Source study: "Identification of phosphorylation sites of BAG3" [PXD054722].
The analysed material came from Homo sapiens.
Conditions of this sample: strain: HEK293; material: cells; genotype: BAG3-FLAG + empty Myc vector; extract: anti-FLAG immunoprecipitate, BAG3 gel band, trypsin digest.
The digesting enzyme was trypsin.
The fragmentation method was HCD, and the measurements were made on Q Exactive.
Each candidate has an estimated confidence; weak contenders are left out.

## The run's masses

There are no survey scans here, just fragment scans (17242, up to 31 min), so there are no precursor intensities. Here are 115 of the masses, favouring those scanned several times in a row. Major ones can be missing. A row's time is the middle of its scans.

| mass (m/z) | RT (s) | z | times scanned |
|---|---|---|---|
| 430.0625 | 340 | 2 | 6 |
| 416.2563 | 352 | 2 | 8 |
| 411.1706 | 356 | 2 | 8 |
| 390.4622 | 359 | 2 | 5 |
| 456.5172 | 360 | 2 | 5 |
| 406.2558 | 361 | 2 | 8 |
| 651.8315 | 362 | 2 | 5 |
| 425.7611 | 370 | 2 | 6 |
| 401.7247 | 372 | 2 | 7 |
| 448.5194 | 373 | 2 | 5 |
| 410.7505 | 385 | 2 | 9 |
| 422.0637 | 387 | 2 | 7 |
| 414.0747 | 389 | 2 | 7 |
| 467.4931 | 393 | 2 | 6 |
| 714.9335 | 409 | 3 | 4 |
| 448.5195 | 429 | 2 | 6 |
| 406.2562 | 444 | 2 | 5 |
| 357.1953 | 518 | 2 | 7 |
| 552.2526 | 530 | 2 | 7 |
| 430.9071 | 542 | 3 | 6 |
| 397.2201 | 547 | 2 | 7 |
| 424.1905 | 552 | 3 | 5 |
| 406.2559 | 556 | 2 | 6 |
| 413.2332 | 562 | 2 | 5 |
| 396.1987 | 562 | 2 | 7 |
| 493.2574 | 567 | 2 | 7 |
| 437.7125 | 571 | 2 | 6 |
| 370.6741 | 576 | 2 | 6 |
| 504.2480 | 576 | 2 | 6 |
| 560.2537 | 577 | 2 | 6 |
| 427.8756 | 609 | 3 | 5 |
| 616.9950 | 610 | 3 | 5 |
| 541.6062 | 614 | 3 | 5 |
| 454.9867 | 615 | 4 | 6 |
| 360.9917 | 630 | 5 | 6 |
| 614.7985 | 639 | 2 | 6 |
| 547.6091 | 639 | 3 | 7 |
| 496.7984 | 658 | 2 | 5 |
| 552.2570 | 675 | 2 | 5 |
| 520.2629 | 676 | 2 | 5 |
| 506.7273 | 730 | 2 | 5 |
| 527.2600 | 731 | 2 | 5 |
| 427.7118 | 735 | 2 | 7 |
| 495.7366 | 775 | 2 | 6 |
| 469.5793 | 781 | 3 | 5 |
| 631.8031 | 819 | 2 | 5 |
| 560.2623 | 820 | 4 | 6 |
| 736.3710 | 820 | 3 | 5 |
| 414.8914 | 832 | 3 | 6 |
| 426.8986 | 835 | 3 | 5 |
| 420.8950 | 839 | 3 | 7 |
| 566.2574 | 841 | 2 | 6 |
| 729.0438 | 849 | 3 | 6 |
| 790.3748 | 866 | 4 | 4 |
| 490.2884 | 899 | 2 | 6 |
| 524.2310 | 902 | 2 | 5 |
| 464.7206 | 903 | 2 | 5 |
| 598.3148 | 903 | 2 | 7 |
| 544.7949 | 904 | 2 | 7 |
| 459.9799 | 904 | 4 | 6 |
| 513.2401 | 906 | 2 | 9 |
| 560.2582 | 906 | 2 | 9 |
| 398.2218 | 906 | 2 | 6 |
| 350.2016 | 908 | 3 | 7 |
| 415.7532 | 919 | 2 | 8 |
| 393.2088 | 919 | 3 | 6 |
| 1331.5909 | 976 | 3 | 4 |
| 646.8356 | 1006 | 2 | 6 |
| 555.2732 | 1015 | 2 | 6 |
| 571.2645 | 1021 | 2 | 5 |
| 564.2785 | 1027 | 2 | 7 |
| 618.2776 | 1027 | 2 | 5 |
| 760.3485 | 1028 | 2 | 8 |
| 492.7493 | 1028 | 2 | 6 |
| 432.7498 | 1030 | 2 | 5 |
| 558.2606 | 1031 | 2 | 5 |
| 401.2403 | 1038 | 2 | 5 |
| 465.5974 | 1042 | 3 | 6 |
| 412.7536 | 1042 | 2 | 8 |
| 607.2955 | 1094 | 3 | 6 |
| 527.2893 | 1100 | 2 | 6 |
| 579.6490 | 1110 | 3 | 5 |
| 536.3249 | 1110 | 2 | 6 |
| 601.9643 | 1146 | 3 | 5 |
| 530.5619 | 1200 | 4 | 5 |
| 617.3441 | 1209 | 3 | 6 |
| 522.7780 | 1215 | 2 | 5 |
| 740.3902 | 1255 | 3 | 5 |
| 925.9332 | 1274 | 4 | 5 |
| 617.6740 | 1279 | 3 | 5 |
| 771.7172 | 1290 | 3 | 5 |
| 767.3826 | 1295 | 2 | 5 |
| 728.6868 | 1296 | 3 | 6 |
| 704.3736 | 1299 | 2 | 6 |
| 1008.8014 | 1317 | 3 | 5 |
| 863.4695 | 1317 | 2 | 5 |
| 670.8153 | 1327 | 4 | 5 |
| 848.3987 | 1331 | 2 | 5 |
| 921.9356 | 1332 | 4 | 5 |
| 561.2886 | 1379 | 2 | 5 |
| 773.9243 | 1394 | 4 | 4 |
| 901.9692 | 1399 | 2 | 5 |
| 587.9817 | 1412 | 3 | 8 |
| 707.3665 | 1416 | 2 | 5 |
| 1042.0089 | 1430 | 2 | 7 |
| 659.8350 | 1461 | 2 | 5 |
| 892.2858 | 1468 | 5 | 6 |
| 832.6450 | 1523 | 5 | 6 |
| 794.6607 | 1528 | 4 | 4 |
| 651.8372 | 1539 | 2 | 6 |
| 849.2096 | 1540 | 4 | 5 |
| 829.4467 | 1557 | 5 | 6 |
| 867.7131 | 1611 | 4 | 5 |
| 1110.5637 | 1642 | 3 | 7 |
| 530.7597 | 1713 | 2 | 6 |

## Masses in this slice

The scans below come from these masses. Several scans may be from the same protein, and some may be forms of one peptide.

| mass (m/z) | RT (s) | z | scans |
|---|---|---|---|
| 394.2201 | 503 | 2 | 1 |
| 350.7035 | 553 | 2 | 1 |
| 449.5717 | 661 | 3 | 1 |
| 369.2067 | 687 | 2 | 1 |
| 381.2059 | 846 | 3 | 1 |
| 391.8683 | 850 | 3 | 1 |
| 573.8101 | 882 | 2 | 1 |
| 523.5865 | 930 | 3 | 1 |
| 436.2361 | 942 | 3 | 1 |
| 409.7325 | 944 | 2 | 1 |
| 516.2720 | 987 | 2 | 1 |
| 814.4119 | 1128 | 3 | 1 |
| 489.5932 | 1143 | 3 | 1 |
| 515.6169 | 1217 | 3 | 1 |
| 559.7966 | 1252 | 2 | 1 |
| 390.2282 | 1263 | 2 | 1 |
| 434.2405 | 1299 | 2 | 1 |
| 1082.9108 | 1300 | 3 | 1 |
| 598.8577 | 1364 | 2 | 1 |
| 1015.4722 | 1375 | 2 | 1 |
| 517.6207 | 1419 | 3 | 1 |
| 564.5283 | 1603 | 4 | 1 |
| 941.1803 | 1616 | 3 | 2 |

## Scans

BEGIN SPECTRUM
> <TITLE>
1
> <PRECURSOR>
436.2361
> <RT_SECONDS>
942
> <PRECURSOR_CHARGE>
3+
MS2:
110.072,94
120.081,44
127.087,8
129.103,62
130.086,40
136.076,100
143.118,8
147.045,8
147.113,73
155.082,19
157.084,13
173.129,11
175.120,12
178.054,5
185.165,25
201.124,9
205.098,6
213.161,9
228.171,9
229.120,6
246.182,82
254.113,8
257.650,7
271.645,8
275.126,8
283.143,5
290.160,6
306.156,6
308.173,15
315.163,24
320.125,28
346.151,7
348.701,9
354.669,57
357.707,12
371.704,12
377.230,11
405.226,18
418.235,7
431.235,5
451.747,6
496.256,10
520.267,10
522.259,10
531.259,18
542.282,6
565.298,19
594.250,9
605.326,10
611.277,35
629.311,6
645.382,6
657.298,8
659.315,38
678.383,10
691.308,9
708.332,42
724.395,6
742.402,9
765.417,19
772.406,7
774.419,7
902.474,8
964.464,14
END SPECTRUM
Peaks accounted for:
147.113,y1
246.182,y2
418.235,y4
565.298,y5
678.383,y6
765.417,y7
902.474,y8
451.747,y8++
520.267,y9++
605.326,y11++
155.082,b2
405.226,b4
542.282,b5
271.645,b5++
629.311,b6
315.163,b6++
742.402,b7
371.704,b7++
531.259,b10++
129.103,y1-H2O
130.086,y1-NH3
228.171,y2-H2O
306.156,b6-H2O++
724.395,b7-H2O
522.259,b10-H2O++
127.087,a2
377.230,a4
173.129,int SL-CO
201.124,int SL
205.098,int FG
275.126,int HH
308.173,int GIH
320.125,int FGD
110.072,Imm-H
120.081,Imm-F
Best hit: PGIHHSLFGDVK
Reliability: 99%
Protein: Melanoma-associated antigen D2 (MAGED2, Q9UNF1)

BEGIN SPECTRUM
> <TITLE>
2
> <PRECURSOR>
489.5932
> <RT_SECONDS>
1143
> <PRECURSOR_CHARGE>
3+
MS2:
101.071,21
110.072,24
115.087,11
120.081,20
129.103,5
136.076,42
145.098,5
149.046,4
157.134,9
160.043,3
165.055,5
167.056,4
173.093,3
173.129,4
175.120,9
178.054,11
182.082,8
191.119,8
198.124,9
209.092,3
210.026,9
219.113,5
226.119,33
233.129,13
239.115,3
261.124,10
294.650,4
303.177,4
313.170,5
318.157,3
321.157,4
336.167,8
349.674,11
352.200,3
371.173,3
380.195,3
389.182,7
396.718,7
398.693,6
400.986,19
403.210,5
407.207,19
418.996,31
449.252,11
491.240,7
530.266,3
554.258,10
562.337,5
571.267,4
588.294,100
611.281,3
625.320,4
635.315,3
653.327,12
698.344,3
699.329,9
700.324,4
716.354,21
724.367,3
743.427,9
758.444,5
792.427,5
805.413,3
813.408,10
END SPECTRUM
Peaks accounted for:
182.082,y1
352.200,b3
554.258,b5
653.327,b6
724.367,b7
530.266,b10++
635.315,b6-H2O
110.072,Imm-H
136.076,Imm-Y
Best hit: ITHSDVAPTHILY
Reliability: 80%
Protein: Polynucleotide 5'-hydroxyl-kinase NOL9 (NOL9, Q5SY16), if the peptide is right

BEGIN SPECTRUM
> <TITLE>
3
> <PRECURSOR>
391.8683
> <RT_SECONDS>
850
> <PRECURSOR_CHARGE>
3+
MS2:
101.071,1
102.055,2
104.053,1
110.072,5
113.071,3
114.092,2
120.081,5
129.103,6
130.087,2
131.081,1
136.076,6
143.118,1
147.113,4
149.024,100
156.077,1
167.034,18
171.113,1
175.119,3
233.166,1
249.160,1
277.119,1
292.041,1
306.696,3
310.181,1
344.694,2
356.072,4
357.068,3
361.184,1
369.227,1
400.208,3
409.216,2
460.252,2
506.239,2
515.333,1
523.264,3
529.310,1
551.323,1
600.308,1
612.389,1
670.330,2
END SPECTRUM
Peaks accounted for:
147.113,y1
310.181,y2
551.323,y4
344.694,y5++
409.216,y6++
129.103,y1-H2O
130.087,y1-NH3
400.208,y6-H2O++
101.071,Imm-Q
102.055,Imm-E
110.072,Imm-H
136.076,Imm-Y
Best hit: NELEHLQYK
Reliability: 90%
Protein: BBSome complex member BBS7 (BBS7, Q8IWZ6)

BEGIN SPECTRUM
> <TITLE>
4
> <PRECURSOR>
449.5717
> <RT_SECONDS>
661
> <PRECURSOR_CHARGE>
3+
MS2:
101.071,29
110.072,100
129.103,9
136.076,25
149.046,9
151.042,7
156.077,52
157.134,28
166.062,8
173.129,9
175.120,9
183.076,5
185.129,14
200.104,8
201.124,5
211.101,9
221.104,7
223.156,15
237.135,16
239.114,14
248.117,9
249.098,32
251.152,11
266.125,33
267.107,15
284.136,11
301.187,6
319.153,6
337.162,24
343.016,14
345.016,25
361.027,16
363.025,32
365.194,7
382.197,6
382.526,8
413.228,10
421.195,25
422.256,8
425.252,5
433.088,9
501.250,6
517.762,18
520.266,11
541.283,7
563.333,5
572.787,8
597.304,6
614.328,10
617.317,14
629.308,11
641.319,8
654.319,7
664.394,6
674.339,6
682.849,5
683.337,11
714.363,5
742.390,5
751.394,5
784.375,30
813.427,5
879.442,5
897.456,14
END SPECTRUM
Peaks accounted for:
156.077,y1
284.136,y2
421.195,y3
211.101,y3++
520.266,y4
784.375,y6
897.456,y7
517.762,y8++
617.317,y10++
185.129,b2
563.333,b5
266.125,y2-H2O
267.107,y2-NH3
879.442,y7-H2O
572.787,y9-H2O++
157.134,a2
200.104,int AQ
223.156,int HI-CO
237.135,int VH
251.152,int HI
337.162,int AQH
365.194,int VHQ
501.250,int TYVH
101.071,Imm-Q
110.072,Imm-H
136.076,Imm-Y
Best hit: LAQHITYVHQH
Reliability: 99%
Protein: DNA replication licensing factor MCM7 (MCM7, P33993)

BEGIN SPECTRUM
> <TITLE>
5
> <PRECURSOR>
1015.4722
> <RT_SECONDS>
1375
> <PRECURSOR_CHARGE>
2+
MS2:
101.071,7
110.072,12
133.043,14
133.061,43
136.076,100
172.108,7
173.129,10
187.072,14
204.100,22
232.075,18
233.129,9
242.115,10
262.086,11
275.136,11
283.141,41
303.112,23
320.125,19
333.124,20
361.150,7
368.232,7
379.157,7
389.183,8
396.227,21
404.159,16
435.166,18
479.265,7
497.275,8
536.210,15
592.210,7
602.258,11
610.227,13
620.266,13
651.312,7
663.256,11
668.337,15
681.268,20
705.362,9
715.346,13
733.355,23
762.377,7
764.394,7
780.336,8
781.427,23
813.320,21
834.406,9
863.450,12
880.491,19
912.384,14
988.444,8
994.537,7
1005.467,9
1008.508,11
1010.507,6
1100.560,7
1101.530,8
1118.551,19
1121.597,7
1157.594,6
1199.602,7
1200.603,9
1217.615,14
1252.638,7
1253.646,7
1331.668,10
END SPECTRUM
Peaks accounted for:
620.266,b6
733.355,b7
834.406,b8
1005.467,b10
187.072,y2-H2O
320.125,b3-H2O
602.258,b6-H2O
715.346,b7-H2O
988.444,b10-NH3
283.141,int PGQ
303.112,int GNM
396.227,int PGQI
404.159,int TGNM
497.275,int PGQIT
101.071,Imm-Q
133.043,Imm-C(cam)
136.076,Imm-Y
Best hit: SSYPGQITGNMIC[+57.0215]VGFLEG
Reliability: 50%
Other contenders: SSYPGQITGNIMC[+57.0215]VGFLEG (10%)
Protein: Trypsin (P00761, Sus scrofa), a common contaminant, if the peptide is right

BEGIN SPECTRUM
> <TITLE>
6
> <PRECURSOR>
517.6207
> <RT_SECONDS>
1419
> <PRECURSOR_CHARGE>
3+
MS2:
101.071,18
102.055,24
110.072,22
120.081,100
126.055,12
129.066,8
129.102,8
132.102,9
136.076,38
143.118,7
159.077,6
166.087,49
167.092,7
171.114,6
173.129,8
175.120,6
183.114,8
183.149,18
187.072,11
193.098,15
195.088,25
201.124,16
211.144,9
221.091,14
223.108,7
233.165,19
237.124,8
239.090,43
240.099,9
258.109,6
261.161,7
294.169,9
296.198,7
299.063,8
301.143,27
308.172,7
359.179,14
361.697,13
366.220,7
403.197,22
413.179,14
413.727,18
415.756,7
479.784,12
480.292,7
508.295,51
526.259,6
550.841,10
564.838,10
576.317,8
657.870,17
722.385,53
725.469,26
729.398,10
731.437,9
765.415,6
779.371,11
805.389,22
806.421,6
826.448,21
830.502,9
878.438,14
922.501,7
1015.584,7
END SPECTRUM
Peaks accounted for:
166.087,y1
237.124,y2
294.169,b2
731.437,b7
366.220,b7++
830.502,b8
415.756,b8++
479.784,b9++
1015.584,b10
508.295,b10++
564.838,b11++
657.870,b13++
258.109,int ADA
101.071,Imm-Q
110.072,Imm-H
120.081,Imm-F
167.092,y1 isotope
Best hit: HRPIGIGVQGLADAF
Reliability: 99%
Protein: Ribonucleoside-diphosphate reductase large subunit (RRM1, P23921)

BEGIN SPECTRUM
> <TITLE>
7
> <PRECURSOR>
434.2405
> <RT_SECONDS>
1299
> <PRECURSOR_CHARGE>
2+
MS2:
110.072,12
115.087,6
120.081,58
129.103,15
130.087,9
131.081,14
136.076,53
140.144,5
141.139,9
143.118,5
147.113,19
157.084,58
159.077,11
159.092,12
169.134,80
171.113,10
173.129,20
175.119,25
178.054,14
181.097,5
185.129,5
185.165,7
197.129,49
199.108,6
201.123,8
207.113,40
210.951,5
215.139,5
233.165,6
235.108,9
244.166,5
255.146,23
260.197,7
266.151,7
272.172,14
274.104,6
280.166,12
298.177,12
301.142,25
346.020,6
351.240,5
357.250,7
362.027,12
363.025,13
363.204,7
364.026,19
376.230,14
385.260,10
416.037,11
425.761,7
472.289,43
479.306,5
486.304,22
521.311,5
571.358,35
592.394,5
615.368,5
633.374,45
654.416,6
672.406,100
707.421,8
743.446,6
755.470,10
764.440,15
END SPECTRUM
Peaks accounted for:
175.119,y1
272.172,y2
385.260,y3
486.304,y4
633.374,y5
235.108,b2
255.146,y2-NH3
615.368,y5-H2O
207.113,a2
120.081,Imm-F
136.076,Imm-Y
Best hit: AYFTLPR
Reliability: 98%
Protein: Segment polarity protein dishevelled homolog DVL-2 (DVL2, O14641)

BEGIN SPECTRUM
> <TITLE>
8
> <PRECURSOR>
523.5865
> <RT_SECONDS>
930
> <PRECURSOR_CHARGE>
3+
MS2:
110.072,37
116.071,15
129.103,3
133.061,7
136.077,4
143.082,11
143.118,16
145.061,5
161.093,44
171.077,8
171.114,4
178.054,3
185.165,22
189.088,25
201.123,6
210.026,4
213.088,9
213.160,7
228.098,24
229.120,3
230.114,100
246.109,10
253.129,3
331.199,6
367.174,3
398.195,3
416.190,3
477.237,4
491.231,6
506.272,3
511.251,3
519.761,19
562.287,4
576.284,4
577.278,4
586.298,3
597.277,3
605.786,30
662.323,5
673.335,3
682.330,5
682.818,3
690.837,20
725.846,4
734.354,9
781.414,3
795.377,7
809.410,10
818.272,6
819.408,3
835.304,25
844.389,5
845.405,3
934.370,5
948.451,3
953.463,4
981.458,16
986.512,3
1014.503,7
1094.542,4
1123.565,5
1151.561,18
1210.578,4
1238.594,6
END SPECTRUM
Peaks accounted for:
133.061,y1
230.114,y2
367.174,y3
795.377,y7
398.195,y7++
519.761,y9++
577.278,y10++
605.786,y11++
662.323,y12++
690.837,y13++
734.354,y14++
189.088,b2
246.109,b3
213.088,y2-NH3
511.251,y9-NH3++
597.277,y11-NH3++
682.330,y13-NH3++
725.846,y14-NH3++
171.077,b2-H2O
228.098,b3-H2O
161.093,a2
143.118,int GI-CO
145.061,int SG
171.114,int GI
416.190,int GDSR
110.072,Imm-H
Best hit: TSGIGDSRPPSFHPN
Reliability: 99%
Protein: Segment polarity protein dishevelled homolog DVL-2 (DVL2, O14641)

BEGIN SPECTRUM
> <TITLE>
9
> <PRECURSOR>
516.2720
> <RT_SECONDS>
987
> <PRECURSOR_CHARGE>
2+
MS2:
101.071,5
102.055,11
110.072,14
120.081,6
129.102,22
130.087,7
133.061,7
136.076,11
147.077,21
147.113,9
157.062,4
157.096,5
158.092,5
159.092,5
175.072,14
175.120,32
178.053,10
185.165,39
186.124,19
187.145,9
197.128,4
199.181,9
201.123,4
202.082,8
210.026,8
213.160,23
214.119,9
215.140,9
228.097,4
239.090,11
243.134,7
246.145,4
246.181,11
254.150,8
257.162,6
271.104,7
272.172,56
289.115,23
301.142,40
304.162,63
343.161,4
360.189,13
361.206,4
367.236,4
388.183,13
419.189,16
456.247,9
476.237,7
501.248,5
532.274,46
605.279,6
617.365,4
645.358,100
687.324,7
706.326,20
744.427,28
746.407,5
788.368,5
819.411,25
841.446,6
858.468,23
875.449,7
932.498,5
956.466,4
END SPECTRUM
Peaks accounted for:
175.120,y1
617.365,y5
746.407,y6
875.449,y7
157.096,b2
158.092,y1-NH3
129.102,a2
102.055,Imm-E
Best hit: GVEEEVLTR
Reliability: 90%
Protein: Coiled-coil domain-containing protein 138 (CCDC138, Q96M89)

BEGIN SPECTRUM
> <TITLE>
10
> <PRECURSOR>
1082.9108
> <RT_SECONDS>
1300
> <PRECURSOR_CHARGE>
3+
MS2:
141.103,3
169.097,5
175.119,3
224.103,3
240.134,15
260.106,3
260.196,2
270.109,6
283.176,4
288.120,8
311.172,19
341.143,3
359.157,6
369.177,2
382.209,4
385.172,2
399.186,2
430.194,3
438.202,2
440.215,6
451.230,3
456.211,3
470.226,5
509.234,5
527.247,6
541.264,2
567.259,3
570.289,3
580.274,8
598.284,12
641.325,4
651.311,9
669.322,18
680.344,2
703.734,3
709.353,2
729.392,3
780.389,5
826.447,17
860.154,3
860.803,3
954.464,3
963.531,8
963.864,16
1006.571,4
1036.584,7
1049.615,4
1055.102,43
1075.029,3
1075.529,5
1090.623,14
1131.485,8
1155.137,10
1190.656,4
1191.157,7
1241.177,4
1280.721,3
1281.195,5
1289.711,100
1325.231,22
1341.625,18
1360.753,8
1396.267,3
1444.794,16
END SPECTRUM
Peaks accounted for:
175.119,y1
1049.615,y10
1006.571,y19++
1055.102,y20++
1090.623,y21++
1155.137,y22++
1190.656,y23++
1241.177,y24++
1289.711,y25++
1325.231,y26++
1360.753,y27++
1396.267,y28++
1444.794,y29++
288.120,b3
359.157,b4
456.211,b5
527.247,b6
598.284,b7
669.322,b8
1281.195,y25-NH3++
270.109,b3-H2O
341.143,b4-H2O
438.202,b5-H2O
509.234,b6-H2O
580.274,b7-H2O
651.311,b8-H2O
570.289,a7
641.325,a8
141.103,int AP-CO
169.097,int AP
240.134,int AAP
311.172,int AAPA
369.177,int AEAP
399.186,int PTAE
470.226,int PTAEA
1191.157,y23++ isotope
Best hit: ESAAPAAAPTAEAPPPSVVTRPEPQALPSPAIR
Reliability: 90%
Protein: Probable ATP-dependent RNA helicase DDX17 (DDX17, Q92841)

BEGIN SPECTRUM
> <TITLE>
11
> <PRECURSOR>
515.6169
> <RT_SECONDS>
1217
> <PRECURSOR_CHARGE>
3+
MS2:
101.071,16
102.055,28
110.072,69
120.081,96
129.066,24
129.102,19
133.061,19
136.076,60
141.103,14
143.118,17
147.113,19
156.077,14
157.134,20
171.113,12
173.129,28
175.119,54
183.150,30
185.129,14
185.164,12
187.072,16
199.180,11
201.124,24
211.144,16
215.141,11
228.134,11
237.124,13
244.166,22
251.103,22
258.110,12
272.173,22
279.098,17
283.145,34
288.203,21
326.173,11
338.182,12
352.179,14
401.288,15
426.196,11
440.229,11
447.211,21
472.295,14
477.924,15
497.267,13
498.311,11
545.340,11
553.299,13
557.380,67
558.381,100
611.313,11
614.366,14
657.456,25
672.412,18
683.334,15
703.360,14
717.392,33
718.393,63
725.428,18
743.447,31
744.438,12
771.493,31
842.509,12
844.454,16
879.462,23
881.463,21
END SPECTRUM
Peaks accounted for:
156.077,y1
447.211,y4
683.334,y6
879.462,y8
440.229,y8++
611.313,y11++
477.924,y13+++
211.144,b2
183.150,a2
110.072,Imm-H
Best hit: LPLDINPVVHPHGH
Reliability: 65%
Protein: Tubulin--tyrosine ligase-like protein 12 (TTLL12, Q14166), if the peptide is right

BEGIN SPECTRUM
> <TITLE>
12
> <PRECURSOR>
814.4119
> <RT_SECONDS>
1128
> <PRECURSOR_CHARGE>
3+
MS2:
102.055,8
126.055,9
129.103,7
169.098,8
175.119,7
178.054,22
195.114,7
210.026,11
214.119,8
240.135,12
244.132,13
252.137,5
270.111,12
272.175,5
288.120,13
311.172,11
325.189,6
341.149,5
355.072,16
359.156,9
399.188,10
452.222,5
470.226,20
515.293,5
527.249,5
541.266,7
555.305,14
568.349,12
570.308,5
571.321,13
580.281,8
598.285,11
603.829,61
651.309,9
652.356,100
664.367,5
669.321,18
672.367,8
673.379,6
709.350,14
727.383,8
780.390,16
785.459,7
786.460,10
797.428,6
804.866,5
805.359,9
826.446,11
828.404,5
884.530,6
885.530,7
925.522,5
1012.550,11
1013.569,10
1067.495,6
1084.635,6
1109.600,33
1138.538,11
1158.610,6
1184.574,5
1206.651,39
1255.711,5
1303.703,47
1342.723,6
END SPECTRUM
Against scan 10, this peptide measures about 805.50 Da lighter. Shared peaks include that scan's b3, b4, b6, b7 and b8. Moved by the same mass, divided by the ion's charge: scan 10's y19++ to 603.829 (y11++ here), y20++ to 652.356 (y12++ here).
Peaks accounted for:
244.132,y2
470.226,y4
727.383,y6
826.446,y7
925.522,y8
1012.550,y9
1109.600,y10
555.305,y10++
1206.651,y11
603.829,y11++
1303.703,y12
652.356,y12++
288.120,b3
359.156,b4
527.249,b6
598.285,b7
669.321,b8
1067.495,b12
1138.538,b13
452.222,y4-H2O
270.111,b3-H2O
341.149,b4-H2O
580.281,b7-H2O
651.309,b8-H2O
102.055,a1
169.098,int AP
195.114,int PP
214.119,int AAA
240.135,int AAP
311.172,int AAPA
399.188,int PTAE
Best hit: ESAAPAAAPTAEAPPPSVVTRPEPQ
Reliability: 90%
Protein: Probable ATP-dependent RNA helicase DDX17 (DDX17, Q92841)

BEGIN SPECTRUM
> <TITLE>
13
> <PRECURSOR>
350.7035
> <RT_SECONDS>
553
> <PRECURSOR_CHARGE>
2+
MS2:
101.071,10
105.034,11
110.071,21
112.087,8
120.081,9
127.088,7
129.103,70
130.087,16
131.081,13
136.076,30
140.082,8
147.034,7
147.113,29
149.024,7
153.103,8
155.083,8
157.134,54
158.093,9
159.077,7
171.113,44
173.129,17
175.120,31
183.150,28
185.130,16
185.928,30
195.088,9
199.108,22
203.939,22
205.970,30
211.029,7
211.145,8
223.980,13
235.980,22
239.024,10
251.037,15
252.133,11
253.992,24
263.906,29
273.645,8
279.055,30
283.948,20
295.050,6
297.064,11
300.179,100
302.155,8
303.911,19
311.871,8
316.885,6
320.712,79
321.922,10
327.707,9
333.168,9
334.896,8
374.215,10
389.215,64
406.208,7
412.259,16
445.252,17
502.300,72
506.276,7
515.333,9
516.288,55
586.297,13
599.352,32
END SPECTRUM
Peaks accounted for:
147.113,y1
389.215,y4
502.300,y5
599.352,y6
300.179,y6++
199.108,b2
129.103,y1-H2O
130.087,y1-NH3
171.113,a2
101.071,Imm-Q
Best hit: TPLGGQK
Reliability: 90%
Protein: Isoform 2 of Ribonucleoprotein PTB-binding 1 (RAVER1, Q8IY67-2)

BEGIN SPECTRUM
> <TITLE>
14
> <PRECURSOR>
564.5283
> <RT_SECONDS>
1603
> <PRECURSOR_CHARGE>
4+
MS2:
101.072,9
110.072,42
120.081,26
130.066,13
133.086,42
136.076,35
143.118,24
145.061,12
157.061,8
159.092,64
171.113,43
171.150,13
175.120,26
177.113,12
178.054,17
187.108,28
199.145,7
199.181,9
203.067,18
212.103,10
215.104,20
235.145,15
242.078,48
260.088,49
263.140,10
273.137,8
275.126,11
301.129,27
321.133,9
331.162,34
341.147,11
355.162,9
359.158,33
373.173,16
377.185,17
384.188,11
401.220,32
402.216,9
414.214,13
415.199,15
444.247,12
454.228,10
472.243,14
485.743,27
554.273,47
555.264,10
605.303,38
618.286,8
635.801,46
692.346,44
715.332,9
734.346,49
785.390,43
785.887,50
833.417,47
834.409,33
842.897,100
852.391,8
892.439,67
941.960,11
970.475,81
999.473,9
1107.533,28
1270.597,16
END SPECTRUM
Peaks accounted for:
175.120,y1
401.220,y3
605.303,y5
734.346,y6
833.417,y7
970.475,y8
485.743,y8++
1107.533,y9
554.273,y9++
1270.597,y10
635.801,y10++
692.346,y11++
785.390,y12++
842.897,y13++
892.439,y14++
941.960,y15++
999.473,y16++
171.113,b2
373.173,b4
472.243,b5
384.188,y3-NH3
359.158,y6-NH3++
355.162,b4-H2O
454.228,b5-H2O
143.118,a2
444.247,a5
145.061,int GS
171.150,int VV-CO
187.108,int DV-CO
199.145,int VV
203.067,int SD
215.104,int DV
242.078,int GSD-H2O
260.088,int GSD
273.137,int YH-CO
275.126,int HH
301.129,int YH
414.214,int LYH
415.199,int DWL
110.072,Imm-H
120.081,Imm-F
136.076,Imm-Y
159.092,Imm-W
785.887,y12++ isotope
Best hit: LGSDVVDWLYHHVEGFPER
Reliability: 99%
Protein: Segment polarity protein dishevelled homolog DVL-2 (DVL2, O14641)

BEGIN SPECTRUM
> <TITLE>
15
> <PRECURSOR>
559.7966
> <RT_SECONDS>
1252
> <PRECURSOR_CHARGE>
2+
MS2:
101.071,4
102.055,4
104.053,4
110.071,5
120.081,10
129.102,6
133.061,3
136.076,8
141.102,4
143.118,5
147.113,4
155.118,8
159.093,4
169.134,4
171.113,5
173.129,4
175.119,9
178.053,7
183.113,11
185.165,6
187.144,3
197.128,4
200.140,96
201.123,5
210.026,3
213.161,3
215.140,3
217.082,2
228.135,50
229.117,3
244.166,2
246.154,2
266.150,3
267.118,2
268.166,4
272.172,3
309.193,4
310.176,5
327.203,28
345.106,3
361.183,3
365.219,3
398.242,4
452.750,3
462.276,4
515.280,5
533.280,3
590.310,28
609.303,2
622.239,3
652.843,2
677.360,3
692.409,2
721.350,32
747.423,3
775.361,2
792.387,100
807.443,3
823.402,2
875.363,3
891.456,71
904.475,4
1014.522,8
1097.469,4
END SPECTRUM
Peaks accounted for:
175.119,y1
246.154,y2
590.310,y5
721.350,y6
792.387,y7
891.456,y8
228.135,b2
327.203,b3
398.242,b4
515.280,y4-H2O
775.361,y7-NH3
309.193,b3-H2O
310.176,b3-NH3
200.140,a2
143.118,int VA-CO
171.113,int VA
185.165,int LV-CO
213.161,int LV
104.053,Imm-M
Best hit: NLVAMGC[+71.0371]LAR
Reliability: 75%

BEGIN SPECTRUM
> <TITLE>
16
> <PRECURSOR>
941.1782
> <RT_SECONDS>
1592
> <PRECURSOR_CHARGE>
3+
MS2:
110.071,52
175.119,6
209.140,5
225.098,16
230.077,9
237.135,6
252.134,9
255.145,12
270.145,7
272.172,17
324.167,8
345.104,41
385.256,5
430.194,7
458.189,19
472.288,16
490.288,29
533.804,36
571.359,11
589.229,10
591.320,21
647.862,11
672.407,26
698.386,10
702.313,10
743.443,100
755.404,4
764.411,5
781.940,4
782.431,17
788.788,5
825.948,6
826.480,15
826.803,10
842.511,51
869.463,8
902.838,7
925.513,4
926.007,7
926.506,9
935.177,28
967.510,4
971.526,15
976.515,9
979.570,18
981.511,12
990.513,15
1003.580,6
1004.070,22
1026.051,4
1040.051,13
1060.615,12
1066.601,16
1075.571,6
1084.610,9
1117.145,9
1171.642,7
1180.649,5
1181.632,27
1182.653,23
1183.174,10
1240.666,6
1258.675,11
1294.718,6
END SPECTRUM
Peaks accounted for: no assignments
Best hit: unidentified

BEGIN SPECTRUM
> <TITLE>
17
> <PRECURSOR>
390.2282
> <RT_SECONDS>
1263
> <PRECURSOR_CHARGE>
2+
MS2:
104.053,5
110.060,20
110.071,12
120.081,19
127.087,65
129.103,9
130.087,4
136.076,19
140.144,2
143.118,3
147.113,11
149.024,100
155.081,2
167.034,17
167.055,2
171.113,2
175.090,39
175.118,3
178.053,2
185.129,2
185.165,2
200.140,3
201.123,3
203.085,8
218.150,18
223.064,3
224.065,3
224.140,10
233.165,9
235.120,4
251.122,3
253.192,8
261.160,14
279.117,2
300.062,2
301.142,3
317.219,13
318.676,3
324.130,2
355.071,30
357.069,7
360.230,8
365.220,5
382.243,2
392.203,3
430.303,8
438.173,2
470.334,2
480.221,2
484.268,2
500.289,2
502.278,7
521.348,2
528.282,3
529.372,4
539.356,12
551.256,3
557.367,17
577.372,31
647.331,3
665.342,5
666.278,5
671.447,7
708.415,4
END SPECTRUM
Peaks accounted for:
147.113,y1
218.150,y2
317.219,y3
430.303,y4
577.372,y5
708.415,y6
203.085,b2
129.103,y1-H2O
130.087,y1-NH3
200.140,y2-H2O
201.123,y2-NH3
175.090,a2
360.230,int FLV
392.203,int MFL
104.053,Imm-M
120.081,Imm-F
Best hit: AMFLVAK
Reliability: 99%
Protein: Anaphase-promoting complex subunit 5 (ANAPC5, Q9UJX4)

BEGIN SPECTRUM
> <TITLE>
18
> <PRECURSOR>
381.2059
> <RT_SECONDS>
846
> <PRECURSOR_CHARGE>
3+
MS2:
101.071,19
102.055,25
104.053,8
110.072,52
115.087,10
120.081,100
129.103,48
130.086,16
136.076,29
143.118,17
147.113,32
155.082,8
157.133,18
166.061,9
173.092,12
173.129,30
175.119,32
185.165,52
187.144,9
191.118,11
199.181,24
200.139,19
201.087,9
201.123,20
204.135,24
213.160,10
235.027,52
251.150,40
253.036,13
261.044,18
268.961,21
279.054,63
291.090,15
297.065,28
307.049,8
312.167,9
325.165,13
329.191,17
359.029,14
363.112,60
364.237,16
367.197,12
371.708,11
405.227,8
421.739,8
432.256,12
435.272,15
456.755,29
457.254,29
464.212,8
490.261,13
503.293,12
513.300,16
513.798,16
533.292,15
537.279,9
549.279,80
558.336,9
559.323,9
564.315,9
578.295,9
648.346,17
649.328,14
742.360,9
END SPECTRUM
Peaks accounted for:
147.113,y1
204.135,y2
367.197,y3
578.295,y5
251.150,b2
364.237,b3
435.272,b4
564.315,b5
129.103,y1-H2O
130.086,y1-NH3
464.212,y4-NH3
102.055,Imm-E
110.072,Imm-H
136.076,Imm-Y
Best hit: IHIAEPNYGK
Reliability: 99%
Protein: Ribonucleoside-diphosphate reductase large subunit (RRM1, P23921)

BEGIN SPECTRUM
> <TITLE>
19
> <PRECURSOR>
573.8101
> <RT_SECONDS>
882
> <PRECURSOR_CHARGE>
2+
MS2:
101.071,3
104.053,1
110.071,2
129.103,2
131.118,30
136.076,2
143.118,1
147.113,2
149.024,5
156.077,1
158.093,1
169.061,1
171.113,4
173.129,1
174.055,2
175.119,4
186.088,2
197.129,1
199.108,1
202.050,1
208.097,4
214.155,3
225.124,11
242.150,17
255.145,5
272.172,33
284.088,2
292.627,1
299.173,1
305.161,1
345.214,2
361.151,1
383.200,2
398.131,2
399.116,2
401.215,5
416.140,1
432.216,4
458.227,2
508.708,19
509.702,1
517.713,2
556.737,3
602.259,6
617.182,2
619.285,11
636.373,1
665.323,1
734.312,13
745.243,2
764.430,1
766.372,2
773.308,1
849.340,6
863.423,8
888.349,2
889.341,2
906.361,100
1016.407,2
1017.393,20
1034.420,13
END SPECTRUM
Peaks accounted for:
175.119,y1
665.323,y6
766.372,y7
863.423,y8
432.216,y8++
171.113,b2
158.093,y1-NH3
143.118,a2
Best hit: VALPTNTTSSR
Reliability: 85%
Protein: Coiled-coil domain-containing protein 138 (CCDC138, Q96M89)

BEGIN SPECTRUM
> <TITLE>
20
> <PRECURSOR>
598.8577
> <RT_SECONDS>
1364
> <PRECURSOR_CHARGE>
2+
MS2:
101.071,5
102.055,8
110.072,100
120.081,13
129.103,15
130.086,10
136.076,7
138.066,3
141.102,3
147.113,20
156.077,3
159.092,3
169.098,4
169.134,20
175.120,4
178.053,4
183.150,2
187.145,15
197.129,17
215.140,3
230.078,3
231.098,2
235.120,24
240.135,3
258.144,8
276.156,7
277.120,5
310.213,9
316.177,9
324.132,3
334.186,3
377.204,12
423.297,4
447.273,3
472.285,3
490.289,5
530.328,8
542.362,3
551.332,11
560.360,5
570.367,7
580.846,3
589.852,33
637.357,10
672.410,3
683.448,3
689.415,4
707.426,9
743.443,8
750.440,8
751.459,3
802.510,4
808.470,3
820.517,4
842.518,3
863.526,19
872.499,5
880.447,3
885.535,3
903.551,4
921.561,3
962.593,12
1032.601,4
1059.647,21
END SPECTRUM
Peaks accounted for:
147.113,y1
276.156,y2
377.204,y3
490.289,y4
637.357,y5
750.440,y6
863.526,y7
962.593,y8
1059.647,y9
530.328,y9++
235.120,b2
334.186,b3
447.273,b4
560.360,b5
707.426,b6
820.517,b7
921.561,b8
129.103,y1-H2O
130.086,y1-NH3
258.144,y2-H2O
316.177,b3-H2O
689.415,b6-H2O
903.551,b8-H2O
589.852,prec-H2O++
169.134,int PV-CO
187.145,int IT-CO
197.129,int PV
215.140,int IT
231.098,int TE
310.213,int PVL
423.297,int PVLI
570.367,int PVLIF
683.448,int PVLIFI
102.055,Imm-E
110.072,Imm-H
120.081,Imm-F
Best hit: HPVLIFITEK
Reliability: 99%
Protein: Nucleolar protein 11 (NOL11, Q9H8H0)

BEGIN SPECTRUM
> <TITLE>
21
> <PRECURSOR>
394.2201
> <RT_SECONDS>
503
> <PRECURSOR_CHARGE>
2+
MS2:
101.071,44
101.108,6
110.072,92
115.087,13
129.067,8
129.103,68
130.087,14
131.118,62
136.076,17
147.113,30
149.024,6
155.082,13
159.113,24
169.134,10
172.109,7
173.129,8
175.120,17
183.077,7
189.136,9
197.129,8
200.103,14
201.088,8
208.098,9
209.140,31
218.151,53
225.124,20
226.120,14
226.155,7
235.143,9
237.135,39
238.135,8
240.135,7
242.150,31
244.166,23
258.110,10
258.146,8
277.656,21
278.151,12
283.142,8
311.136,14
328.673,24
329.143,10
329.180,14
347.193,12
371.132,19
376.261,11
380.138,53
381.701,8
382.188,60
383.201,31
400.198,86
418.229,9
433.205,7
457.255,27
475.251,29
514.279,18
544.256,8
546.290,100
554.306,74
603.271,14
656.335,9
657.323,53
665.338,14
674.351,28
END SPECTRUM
Peaks accounted for:
147.113,y1
218.151,y2
347.193,y3
418.229,y4
475.251,y5
546.290,y6
674.351,y7
242.150,b2
129.103,y1-H2O
130.087,y1-NH3
329.180,y3-H2O
656.335,y7-H2O
657.323,y7-NH3
328.673,y7-H2O++
225.124,b2-NH3
200.103,int AGA
258.110,int GAE
329.143,int AGAE
101.071,Imm-Q
101.108,Imm-K
Best hit: IQAGAEAK
Reliability: 99%
Protein: Melanoma-associated antigen D2 (MAGED2, Q9UNF1)

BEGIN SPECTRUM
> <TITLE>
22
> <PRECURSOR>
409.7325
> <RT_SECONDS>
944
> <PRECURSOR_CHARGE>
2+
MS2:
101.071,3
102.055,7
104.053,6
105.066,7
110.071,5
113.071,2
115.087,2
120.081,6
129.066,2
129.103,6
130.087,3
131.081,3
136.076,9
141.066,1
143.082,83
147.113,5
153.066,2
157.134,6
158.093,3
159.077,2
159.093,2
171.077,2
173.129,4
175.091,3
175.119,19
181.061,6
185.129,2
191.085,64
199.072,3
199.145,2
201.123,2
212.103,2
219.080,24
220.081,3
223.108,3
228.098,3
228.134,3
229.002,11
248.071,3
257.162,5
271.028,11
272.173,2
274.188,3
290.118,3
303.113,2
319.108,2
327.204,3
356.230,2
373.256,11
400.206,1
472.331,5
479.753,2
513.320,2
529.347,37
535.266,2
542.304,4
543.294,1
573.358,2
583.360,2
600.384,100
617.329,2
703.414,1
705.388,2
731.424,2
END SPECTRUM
Peaks accounted for:
175.119,y1
274.188,y2
373.256,y3
529.347,y5
600.384,y6
731.424,y7
219.080,b2
290.118,b3
158.093,y1-NH3
257.162,y2-NH3
356.230,y3-NH3
583.360,y6-NH3
191.085,a2
101.071,int AG-CO
129.066,int AG
199.145,int VV
228.134,int AGV
327.204,int AGVV
104.053,Imm-M
Best hit: SMAGVVVR
Reliability: 99%
Protein: Heterogeneous nuclear ribonucleoprotein M (HNRNPM, P52272)

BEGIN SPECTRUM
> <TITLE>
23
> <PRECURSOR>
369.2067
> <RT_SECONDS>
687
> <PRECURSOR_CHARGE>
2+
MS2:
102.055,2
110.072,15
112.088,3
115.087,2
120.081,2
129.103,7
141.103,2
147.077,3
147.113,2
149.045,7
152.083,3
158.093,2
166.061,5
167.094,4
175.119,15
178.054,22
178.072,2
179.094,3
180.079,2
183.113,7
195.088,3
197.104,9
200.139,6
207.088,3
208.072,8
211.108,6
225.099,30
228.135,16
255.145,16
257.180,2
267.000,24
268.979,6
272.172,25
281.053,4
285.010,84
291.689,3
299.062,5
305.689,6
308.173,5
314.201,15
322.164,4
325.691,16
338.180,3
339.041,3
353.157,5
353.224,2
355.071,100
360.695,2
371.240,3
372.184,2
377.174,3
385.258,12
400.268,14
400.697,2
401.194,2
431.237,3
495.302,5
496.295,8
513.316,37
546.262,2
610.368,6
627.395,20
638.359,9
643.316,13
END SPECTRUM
Peaks accounted for:
175.119,y1
272.172,y2
385.258,y3
513.316,y5
325.691,y6++
225.099,b2
353.157,b4
158.093,y1-NH3
255.145,y2-NH3
207.088,b2-H2O
197.104,a2
360.695,prec-NH3++
110.072,Imm-H
112.088,Imm-R-NH3
Best hit: SHGAIPR
Reliability: 98%
Protein: Atos homolog protein A (ATOSA, Q32MH5)

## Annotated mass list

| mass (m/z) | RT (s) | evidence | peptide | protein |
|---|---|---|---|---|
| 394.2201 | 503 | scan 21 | IQAGAEAK | MAGED2 |
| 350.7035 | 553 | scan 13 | TPLGGQK | RAVER1 |
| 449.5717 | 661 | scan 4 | LAQHITYVHQH | MCM7 |
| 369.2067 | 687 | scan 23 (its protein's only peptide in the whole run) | SHGAIPR | ATOSA (rests on one peptide) |
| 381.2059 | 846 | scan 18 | IHIAEPNYGK | RRM1 |
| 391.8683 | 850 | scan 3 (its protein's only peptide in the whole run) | NELEHLQYK | BBS7 (rests on one peptide) |
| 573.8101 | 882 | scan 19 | VALPTNTTSSR | CCDC138 |
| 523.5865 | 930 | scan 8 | TSGIGDSRPPSFHPN | DVL2 |
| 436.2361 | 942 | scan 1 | PGIHHSLFGDVK | MAGED2 |
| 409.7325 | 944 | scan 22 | SMAGVVVR | HNRNPM |
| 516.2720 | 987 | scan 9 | GVEEEVLTR | CCDC138 |
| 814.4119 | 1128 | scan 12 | ESAAPAAAPTAEAPPPSVVTRPEPQ | DDX17 |
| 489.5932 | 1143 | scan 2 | ITHSDVAPTHILY (uncertain) | NOL9, if the peptide is right |
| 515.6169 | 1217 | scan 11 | LPLDINPVVHPHGH (uncertain) | TTLL12, if the peptide is right |
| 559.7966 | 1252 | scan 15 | NLVAMGC[+71.0371]LAR (uncertain) | - |
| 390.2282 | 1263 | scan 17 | AMFLVAK | ANAPC5 |
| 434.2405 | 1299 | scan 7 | AYFTLPR | DVL2 |
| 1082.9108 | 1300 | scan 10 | ESAAPAAAPTAEAPPPSVVTRPEPQALPSPAIR | DDX17 |
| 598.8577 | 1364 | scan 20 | HPVLIFITEK | NOL11 |
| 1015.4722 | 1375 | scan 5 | SSYPGQITGNMIC[+57.0215]VGFLEG (uncertain) | Trypsin (P00761) of Sus scrofa, a contaminant, if the peptide is right |
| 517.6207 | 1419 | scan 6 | HRPIGIGVQGLADAF | RRM1 |
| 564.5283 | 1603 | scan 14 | LGSDVVDWLYHHVEGFPER | DVL2 |
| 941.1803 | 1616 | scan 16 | no label | - |

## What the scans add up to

- Scans 1 and 21: 2 peptides of Melanoma-associated antigen D2 (MAGED2, Q9UNF1). These scans cover residues 402-413 and 531-538 of its 606 residues.
- Scans 6 and 18: 2 peptides of Ribonucleoside-diphosphate reductase large subunit (RRM1, P23921). These scans cover residues 498-512 and 710-719 of its 792 residues.
- Scans 7, 8 and 14: 3 peptides of Segment polarity protein dishevelled homolog DVL-2 (DVL2, O14641). These scans cover residues 125-139, 361-367 and 454-472 of its 736 residues.
- Scans 9 and 19: 2 peptides of Coiled-coil domain-containing protein 138 (CCDC138, Q96M89). These scans cover residues 132-142 and 231-239 of its 665 residues.
- Scans 10 and 12: 2 peptides of Probable ATP-dependent RNA helicase DDX17 (DDX17, Q92841). These scans cover residues 36-68 of its 729 residues.